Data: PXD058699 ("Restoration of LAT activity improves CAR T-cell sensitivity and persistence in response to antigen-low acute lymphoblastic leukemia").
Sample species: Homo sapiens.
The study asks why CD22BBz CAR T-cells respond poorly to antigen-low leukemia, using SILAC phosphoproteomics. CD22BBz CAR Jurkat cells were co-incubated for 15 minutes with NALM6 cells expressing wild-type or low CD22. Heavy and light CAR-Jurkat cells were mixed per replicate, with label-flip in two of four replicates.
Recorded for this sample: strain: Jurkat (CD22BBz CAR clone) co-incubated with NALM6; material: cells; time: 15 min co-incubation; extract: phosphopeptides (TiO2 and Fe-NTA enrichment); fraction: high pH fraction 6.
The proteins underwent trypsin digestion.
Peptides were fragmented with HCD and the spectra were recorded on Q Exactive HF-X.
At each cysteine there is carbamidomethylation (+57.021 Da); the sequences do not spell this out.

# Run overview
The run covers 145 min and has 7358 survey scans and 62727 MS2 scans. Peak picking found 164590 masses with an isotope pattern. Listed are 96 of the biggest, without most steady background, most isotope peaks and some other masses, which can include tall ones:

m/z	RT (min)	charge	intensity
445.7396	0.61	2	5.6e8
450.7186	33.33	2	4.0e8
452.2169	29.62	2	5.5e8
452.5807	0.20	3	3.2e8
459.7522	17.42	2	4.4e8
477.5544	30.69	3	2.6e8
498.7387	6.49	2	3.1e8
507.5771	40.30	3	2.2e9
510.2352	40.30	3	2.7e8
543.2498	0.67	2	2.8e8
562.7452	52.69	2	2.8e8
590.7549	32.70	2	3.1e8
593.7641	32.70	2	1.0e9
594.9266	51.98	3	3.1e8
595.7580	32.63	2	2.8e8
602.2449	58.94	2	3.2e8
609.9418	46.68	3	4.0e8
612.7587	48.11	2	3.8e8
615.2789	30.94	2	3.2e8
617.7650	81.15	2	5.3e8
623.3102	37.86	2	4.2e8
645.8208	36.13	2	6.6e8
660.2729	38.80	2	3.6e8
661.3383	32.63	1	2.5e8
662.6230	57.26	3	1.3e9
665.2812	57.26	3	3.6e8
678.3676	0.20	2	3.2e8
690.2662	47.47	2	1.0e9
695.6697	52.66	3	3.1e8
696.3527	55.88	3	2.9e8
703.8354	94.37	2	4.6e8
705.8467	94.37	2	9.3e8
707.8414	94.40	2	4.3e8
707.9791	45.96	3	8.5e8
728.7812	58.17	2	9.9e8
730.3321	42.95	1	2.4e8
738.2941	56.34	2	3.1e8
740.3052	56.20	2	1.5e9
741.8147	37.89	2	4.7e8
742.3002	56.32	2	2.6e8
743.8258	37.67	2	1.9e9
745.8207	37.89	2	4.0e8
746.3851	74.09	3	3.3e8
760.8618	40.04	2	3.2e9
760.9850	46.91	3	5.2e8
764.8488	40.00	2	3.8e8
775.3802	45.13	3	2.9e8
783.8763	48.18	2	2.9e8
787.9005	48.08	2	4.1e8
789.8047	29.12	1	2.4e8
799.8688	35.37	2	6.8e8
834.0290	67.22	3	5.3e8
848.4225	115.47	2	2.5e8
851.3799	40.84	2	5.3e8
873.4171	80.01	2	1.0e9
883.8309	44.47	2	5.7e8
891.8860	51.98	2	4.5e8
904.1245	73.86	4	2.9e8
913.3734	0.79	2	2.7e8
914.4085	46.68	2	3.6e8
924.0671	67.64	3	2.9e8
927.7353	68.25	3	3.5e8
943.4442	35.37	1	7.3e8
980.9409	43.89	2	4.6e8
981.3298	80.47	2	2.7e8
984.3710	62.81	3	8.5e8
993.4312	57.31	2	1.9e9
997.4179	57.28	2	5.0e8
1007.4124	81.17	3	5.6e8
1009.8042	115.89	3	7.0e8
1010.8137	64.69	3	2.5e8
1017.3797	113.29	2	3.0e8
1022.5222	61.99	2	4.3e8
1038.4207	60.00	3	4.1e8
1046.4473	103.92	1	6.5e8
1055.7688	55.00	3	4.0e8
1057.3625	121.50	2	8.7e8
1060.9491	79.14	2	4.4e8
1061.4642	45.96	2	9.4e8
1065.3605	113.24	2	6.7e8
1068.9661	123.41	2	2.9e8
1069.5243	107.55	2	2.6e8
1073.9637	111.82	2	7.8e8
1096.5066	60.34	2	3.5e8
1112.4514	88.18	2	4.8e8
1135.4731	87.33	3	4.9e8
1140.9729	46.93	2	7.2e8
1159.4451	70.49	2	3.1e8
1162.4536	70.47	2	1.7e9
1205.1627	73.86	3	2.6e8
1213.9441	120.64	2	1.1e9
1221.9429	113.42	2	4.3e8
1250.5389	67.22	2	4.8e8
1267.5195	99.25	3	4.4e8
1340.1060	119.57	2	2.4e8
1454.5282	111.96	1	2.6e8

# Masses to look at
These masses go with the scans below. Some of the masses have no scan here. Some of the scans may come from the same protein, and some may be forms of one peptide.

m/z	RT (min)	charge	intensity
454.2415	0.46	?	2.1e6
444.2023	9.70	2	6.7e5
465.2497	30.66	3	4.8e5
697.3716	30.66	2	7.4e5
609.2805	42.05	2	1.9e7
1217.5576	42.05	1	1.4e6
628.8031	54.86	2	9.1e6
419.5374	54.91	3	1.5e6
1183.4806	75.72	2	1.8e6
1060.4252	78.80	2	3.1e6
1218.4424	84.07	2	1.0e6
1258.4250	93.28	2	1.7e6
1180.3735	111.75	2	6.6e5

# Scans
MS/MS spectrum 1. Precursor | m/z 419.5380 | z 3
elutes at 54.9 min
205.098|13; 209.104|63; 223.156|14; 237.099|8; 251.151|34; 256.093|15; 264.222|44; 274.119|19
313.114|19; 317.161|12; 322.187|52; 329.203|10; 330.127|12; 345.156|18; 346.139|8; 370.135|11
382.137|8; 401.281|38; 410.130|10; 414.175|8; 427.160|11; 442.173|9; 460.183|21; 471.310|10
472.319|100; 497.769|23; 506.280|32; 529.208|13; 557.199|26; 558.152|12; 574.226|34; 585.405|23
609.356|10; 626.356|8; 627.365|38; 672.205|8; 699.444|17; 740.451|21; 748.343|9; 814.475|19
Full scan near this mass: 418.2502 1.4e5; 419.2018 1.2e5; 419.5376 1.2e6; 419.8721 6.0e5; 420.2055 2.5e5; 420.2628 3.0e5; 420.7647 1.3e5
Matches:
1. FGS(ph)ADNIAHLK(+4), 99%
Source protein: Transmembrane and coiled-coil domain protein 3 (TMCC3, Q9ULS5) (or a close relative)
Labelled peaks:
472.319	y4
209.104	int(AH)
322.187	int(IAH)
264.222	y2
401.281	y3
574.226	b6-98
251.151	int(HL)
506.280	y10-98^2
585.405	y5
460.183	b5-98
814.475	y7
274.119	b3-98
345.156	b4-98
699.444	y6
223.156	int(HL-28)
205.098	b2
672.205	b6

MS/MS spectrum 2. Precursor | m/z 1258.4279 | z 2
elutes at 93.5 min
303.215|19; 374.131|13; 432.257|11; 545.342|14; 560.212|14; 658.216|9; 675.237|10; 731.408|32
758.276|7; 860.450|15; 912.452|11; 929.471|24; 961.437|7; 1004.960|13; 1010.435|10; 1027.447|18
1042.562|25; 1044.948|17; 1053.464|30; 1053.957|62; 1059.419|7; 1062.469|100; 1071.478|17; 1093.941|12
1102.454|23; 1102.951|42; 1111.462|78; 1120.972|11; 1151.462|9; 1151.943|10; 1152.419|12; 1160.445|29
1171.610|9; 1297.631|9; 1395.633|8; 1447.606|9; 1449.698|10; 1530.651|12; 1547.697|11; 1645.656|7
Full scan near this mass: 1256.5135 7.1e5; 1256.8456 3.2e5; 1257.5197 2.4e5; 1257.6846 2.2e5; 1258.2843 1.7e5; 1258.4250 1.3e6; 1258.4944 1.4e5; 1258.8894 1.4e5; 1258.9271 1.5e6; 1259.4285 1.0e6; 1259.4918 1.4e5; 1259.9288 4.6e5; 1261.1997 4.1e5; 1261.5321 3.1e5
Matches:
1. DSGNWDT(ph)S(ph)GS(ph)ELS(ph)EGELEKR, 99%
Source protein: Pre-mRNA-processing factor 40 homolog A (PRPF40A, O75400)
Labelled peaks:
731.408	y6
1042.562	y9-98
929.471	y8-98
303.215	y2
1027.447	y8
860.450	y7
545.342	y4
560.212	b5
374.131	b4
432.257	y3
675.237	b6
658.216	b6-17
758.276	b7-98

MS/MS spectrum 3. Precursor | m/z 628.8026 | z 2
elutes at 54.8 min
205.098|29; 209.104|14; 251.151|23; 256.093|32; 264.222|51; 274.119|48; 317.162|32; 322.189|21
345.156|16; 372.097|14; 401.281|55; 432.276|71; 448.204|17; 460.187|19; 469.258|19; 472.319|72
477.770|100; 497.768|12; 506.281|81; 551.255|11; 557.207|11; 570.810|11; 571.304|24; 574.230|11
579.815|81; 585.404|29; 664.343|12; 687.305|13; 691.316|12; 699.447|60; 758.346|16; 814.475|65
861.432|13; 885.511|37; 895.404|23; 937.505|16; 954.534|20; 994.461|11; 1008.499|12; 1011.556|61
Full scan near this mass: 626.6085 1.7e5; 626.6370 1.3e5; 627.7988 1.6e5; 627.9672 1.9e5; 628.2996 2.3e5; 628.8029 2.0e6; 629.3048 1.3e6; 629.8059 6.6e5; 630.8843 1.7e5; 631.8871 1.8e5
Same neutral mass as scan 1, in a different charge state and at about the same time. The peaks in common include that scan's b2, y2, y3, y4, y5, y6 and y7.
Matches:
1. FGS(ph)ADNIAHLK(+4), 99%
Source protein: Transmembrane and coiled-coil domain protein 3 (TMCC3, Q9ULS5) (or a close relative)
Labelled peaks:
477.770	y9-98^2
506.281	y10-98^2
579.815	parent-98^2
472.319	y4
814.475	y7
1011.556	y10-98
699.447	y6
401.281	y3
264.222	y2
274.119	b3-98
885.511	y8
205.098	b2
585.404	y5
251.151	int(HL)
895.404	b9-98
322.189	int(IAH)
954.534	y9-98
460.187	b5-98
448.204	b9-98^2
345.156	b4-98
758.346	b8-98
209.104	int(AH)
372.097	b3
687.305	b7-98
1008.499	b10-98
574.230	b6-98

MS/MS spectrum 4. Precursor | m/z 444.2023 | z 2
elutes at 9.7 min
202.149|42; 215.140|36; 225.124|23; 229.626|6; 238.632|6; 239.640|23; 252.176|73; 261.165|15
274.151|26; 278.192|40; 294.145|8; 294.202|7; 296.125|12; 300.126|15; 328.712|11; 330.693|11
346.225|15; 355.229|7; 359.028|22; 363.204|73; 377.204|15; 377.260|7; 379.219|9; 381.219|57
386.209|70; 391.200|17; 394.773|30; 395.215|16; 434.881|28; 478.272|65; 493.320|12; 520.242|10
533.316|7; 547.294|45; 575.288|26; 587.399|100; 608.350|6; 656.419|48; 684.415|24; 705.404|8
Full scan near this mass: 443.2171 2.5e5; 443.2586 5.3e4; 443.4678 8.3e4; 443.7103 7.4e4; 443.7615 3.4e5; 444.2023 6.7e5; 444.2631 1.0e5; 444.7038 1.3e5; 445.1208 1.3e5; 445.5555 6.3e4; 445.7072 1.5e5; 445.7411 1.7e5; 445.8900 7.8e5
Matches:
1. ELS(ph)PEAR(+6), 99%
Source protein: Coiled-coil domain-containing protein 167 (CCDC167, Q9P0B6)
Labelled peaks:
252.176	y2
363.204	y3-18
478.272	y4
381.219	y3
547.294	y5-98
215.140	a2
274.151	y5-98^2
225.124	b2-18
239.640	y4^2
395.215	parent-98^2
330.693	y6-98^2

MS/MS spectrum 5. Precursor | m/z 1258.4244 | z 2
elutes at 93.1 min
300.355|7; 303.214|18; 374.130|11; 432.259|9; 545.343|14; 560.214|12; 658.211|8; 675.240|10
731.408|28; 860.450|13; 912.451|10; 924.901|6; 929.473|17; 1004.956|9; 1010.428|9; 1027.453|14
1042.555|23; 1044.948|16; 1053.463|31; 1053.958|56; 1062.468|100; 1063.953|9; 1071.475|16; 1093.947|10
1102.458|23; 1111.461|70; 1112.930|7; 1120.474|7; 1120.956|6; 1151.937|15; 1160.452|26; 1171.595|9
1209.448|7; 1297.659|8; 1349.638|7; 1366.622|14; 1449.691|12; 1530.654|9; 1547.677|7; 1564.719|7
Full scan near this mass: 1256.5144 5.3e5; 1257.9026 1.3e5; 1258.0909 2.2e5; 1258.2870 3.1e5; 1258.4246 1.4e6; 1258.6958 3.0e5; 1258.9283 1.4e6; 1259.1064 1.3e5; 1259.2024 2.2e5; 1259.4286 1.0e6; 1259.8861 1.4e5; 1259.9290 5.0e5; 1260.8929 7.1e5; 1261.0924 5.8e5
The same precursor as scan 2 and at about the same time. The peaks in common include scan 2's b5, b6, y2, y3, y4, y6, y7 and y8.
Matches:
1. DSGNWDT(ph)S(ph)GS(ph)ELS(ph)EGELEKR, 95%
Source protein: Pre-mRNA-processing factor 40 homolog A (PRPF40A, O75400)
Labelled peaks:
731.408	y6
1042.555	y9-98
303.214	y2
929.473	y8-98
1151.937	y19-98^2
1027.453	y8
545.343	y4
860.450	y7
560.214	b5
374.130	b4
675.240	b6
432.259	y3
1010.428	y8-17
1171.595	y10-98
658.211	b6-17
1209.448	parent-98^2

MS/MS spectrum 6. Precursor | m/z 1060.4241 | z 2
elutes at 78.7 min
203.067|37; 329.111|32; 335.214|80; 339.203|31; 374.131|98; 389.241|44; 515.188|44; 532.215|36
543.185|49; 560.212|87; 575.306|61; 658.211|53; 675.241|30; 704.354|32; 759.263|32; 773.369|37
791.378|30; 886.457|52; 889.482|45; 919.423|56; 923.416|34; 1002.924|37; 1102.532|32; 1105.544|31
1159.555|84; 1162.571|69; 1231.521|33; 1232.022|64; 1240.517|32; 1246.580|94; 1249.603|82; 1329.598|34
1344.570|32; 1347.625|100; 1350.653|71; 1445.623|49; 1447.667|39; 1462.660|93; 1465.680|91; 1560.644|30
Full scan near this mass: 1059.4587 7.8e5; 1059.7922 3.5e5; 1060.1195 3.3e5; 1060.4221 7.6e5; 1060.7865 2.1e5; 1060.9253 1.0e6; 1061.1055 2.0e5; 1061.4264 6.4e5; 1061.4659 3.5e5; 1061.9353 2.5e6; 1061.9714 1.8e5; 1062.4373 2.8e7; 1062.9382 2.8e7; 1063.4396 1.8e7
Against scan 5, this peptide measures about 396.00 Da lighter. The peaks in common include scan 5's b4, b5 and b6.
Matches:
1. DSGNWDTSGSELS(ph)EGELEK, 90%
2. DSGNWDTSGS(ph)ELSEGELEK, 5%
These differ only in where the modification sits.
Source protein: Pre-mRNA-processing factor 40 homolog A (PRPF40A, O75400)
Labelled peaks under the best match:
1347.625	y13-98
374.131	b4
1246.580	y12-98
1462.660	y14-98
560.212	b5
1159.555	y11-98
575.306	y5
658.211	b6-17
886.457	y8-98
1445.623	y13
543.185	b5-17
389.241	y3
203.067	b2
773.369	y7-98
1002.924	y18^2
532.215	a5
759.263	b7-17
704.354	y6
1344.570	y12
1102.532	y10-98
1240.517	y11-17
1560.644	y14
675.241	b6

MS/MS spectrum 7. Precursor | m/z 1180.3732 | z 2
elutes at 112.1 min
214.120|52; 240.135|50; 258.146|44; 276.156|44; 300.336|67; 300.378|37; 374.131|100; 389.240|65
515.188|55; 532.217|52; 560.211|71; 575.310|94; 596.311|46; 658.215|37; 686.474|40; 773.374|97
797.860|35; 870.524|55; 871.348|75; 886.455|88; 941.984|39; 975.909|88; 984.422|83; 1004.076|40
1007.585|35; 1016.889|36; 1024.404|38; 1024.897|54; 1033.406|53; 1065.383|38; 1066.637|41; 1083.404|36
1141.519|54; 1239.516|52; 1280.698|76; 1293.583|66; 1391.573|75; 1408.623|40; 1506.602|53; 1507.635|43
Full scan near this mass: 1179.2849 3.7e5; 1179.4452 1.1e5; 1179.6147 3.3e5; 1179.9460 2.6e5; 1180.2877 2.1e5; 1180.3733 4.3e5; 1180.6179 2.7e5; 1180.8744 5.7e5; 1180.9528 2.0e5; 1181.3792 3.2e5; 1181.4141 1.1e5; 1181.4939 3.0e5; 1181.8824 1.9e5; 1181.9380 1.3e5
Against scan 6, the neutral mass is about 239.90 Da heavier. Shared peaks include scan 6's b4, b5, y3 and y5.
Matches:
1. DSGNWDT(ph)S(ph)GS(ph)ELS(ph)EGELEK, 85%
Source protein: Pre-mRNA-processing factor 40 homolog A (PRPF40A, O75400)
Labelled peaks:
374.131	b4
773.374	y7-98
575.310	y5
886.455	y8-98
984.422	y8
871.348	y7
560.211	b5
389.240	y3
1239.516	y11-98
532.217	a5
258.146	y2-18
276.156	y2
658.215	b6-17

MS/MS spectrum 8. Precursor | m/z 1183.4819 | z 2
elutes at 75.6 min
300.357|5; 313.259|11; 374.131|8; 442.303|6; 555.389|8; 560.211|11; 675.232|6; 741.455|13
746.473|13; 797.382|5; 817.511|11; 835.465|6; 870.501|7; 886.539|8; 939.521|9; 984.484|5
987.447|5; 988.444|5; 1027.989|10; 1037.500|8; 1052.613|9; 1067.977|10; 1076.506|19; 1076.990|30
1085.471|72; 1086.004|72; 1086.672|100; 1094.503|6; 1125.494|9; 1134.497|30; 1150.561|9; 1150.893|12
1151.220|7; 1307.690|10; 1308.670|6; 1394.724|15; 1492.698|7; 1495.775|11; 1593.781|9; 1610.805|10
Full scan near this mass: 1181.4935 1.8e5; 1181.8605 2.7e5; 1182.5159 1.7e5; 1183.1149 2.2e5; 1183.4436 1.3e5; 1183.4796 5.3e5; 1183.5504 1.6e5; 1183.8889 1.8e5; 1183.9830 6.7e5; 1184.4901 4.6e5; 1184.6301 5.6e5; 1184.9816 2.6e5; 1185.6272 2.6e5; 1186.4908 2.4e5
Against scan 5, this peptide measures about 149.89 Da lighter. The peaks in common include that scan's b4, b5 and b6.
Matches:
1. DSGNWDTS(ph)GSELS(ph)EGELEK(+4)R(+6), 55%
2. DSGNWDTSGS(ph)ELS(ph)EGELEK(+4)R(+6), 35%
3. DSGNWDT(ph)SGSELS(ph)EGELEK(+4)R(+6), 10%
These differ only in where the modification sits.
Source protein: Pre-mRNA-processing factor 40 homolog A (PRPF40A, O75400)
Labelled peaks under the best match:
1134.497	parent-98^2
1076.990	y19-98^2
741.455	y6
313.259	y2
560.211	b5
1052.613	y9-98
939.521	y8-98
1150.561	y9
555.389	y4
1037.500	y8
374.131	b4
870.501	y7
1492.698	y13-98
675.232	b6
442.303	y3
797.382	y14-98^2

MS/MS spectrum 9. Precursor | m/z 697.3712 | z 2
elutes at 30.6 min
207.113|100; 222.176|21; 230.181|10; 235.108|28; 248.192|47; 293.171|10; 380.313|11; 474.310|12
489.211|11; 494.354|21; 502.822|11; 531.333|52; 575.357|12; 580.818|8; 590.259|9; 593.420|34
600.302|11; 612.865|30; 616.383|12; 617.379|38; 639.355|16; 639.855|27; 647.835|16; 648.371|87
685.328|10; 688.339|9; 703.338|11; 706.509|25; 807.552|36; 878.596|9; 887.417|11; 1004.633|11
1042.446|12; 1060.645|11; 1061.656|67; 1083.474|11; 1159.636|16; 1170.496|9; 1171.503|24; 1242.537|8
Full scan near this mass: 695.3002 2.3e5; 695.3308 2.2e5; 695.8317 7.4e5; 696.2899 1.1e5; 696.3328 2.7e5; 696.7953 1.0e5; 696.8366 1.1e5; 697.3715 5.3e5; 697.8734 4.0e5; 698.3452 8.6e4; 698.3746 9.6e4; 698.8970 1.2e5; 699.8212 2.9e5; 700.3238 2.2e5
Matches:
1. AYGGS(ph)ATIVNK(+4)PK(+4), 99%
Source protein: Transmembrane and coiled-coil domain protein 3 (TMCC3, Q9ULS5)
Labelled peaks:
207.113	a2
1061.656	y11-98
531.333	y11-98^2
248.192	y2
807.552	y7
593.420	y5
612.865	y12-98^2
235.108	b2
706.509	y6
494.354	y4
1159.636	y11
474.310	y9-98^2
380.313	y3
703.338	b8-98
502.822	y10-98^2
489.211	b6-98
1004.633	y10-98
230.181	y2-18
878.596	y8
590.259	b7-98

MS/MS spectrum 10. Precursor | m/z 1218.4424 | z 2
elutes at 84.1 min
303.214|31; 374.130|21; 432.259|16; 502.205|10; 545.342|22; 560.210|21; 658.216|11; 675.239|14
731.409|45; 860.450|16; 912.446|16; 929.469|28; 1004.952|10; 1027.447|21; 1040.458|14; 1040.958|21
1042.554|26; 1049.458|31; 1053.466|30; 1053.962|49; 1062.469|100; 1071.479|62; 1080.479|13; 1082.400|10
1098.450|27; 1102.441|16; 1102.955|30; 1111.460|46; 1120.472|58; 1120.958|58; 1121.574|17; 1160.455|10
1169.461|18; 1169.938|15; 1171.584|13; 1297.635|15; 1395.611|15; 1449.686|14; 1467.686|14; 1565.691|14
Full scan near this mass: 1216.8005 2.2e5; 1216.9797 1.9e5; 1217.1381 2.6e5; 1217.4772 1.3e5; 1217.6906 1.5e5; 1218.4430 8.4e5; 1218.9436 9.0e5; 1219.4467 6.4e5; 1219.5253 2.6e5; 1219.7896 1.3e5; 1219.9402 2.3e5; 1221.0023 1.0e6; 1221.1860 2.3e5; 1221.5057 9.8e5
Relative to scan 5, the neutral mass is about 79.96 Da lighter. Shared peaks include scan 5's b5, b6, y2, y3, y4, y6, y7 and y8.
Matches:
1. DSGNWDTS(ph)GS(ph)ELS(ph)EGELEKR, 60%
2. DSGNWDT(ph)SGS(ph)ELS(ph)EGELEKR, 30%
These differ only in where the modification sits.
Source protein: Pre-mRNA-processing factor 40 homolog A (PRPF40A, O75400)
Labelled peaks under the best match:
731.409	y6
303.214	y2
929.469	y8-98
1042.554	y9-98
545.342	y4
1027.447	y8
374.130	b4
560.210	b5
1169.461	parent-98^2
432.259	y3
860.450	y7
1395.611	y12-98
675.239	b6
1171.584	y10-98
658.216	b6-17
1082.400	b19-98^2

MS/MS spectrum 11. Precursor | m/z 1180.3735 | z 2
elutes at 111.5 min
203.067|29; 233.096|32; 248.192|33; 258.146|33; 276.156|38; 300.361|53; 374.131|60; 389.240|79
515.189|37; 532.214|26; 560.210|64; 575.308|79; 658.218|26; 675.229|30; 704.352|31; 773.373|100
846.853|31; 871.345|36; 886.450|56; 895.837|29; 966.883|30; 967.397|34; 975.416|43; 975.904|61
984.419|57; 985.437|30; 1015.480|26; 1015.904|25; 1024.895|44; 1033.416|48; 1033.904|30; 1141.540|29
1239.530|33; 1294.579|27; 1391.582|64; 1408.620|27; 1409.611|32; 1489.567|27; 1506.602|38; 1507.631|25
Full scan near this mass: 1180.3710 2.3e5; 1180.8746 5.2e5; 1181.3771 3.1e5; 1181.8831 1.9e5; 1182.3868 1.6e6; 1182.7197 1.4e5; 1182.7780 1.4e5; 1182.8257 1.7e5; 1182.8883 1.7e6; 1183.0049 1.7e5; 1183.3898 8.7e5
Same precursor as scan 7. Shared peaks include scan 7's b4, b5, y2, y3, y5, y7 and y8.
Matches:
1. DSGNWDT(ph)S(ph)GS(ph)ELS(ph)EGELEK, 98%
Source protein: Pre-mRNA-processing factor 40 homolog A (PRPF40A, O75400)
Labelled peaks:
773.373	y7-98
575.308	y5
389.240	y3
560.210	b5
374.131	b4
984.419	y8
886.450	y8-98
276.156	y2
871.345	y7
967.397	y8-17
258.146	y2-18
1239.530	y11-98
704.352	y6
675.229	b6
203.067	b2
532.214	a5
1015.480	y9-98
658.218	b6-17

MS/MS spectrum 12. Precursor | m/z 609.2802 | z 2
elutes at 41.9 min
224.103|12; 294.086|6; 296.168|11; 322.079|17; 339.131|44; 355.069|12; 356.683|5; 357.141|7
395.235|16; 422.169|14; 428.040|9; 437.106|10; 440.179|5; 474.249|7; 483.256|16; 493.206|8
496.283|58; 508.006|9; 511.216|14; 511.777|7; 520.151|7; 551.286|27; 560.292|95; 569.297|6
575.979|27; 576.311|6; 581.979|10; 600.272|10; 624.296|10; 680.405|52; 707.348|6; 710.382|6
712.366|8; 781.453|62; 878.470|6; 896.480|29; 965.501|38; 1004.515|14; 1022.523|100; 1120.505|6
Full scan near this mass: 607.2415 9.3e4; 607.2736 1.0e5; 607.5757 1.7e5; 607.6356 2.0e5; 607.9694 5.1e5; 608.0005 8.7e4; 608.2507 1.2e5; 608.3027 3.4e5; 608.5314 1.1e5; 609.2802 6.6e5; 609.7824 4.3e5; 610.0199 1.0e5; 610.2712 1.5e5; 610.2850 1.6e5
Matches:
1. PGS(ph)DTALTVDR(+6), 99%
Source protein: Transmembrane and coiled-coil domain protein 3 (TMCC3, Q9ULS5)
Labelled peaks:
1022.523	y10-98
560.292	parent-98^2
781.453	y7
496.283	y4
680.405	y6
339.131	b4-98
965.501	y9-98
896.480	y8
322.079	b3
395.235	y3
483.256	y9-98^2
511.216	b6-98
224.103	b3-98
296.168	y2
600.272	parent-18^2
624.296	b7-98
437.106	b4
520.151	b5-18
1120.505	y10
878.470	y8-18
294.086	a3
440.179	b5-98

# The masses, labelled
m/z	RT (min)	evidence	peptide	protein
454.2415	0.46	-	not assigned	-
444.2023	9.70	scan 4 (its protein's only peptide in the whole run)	ELS(ph)PEAR(+6)	CCDC167 (rests on one peptide)
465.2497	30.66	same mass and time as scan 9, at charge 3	AYGGS(ph)ATIVNK(+4)PK(+4)	TMCC3
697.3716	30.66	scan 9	AYGGS(ph)ATIVNK(+4)PK(+4)	TMCC3
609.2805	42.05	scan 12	PGS(ph)DTALTVDR(+6)	TMCC3
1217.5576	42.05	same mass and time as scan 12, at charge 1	PGS(ph)DTALTVDR(+6)	TMCC3
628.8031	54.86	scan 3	FGS(ph)ADNIAHLK(+4)	TMCC3 (or a close relative)
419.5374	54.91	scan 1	FGS(ph)ADNIAHLK(+4)	TMCC3 (or a close relative)
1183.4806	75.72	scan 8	DSGNWDTS(ph)GSELS(ph)EGELEK(+4)R(+6) (site uncertain)	PRPF40A
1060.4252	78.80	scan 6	DSGNWDTSGSELS(ph)EGELEK (site uncertain)	PRPF40A
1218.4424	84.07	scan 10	DSGNWDTS(ph)GS(ph)ELS(ph)EGELEKR (site uncertain)	PRPF40A
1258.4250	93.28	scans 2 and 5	DSGNWDT(ph)S(ph)GS(ph)ELS(ph)EGELEKR	PRPF40A
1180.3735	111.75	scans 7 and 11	DSGNWDT(ph)S(ph)GS(ph)ELS(ph)EGELEK	PRPF40A

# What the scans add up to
- Scans 1, 3, 9 and 12: 3 peptides of Transmembrane and coiled-coil domain protein 3 (TMCC3, Q9ULS5). These scans cover residues 2-12, 214-224 and 238-250 of its 477 residues. 1 of the peptides could also come from a close relative.
- Scans 2, 5, 6, 7, 8, 10 and 11: 2 peptides of Pre-mRNA-processing factor 40 homolog A (PRPF40A, O75400). These scans cover residues 926-945 of its 957 residues.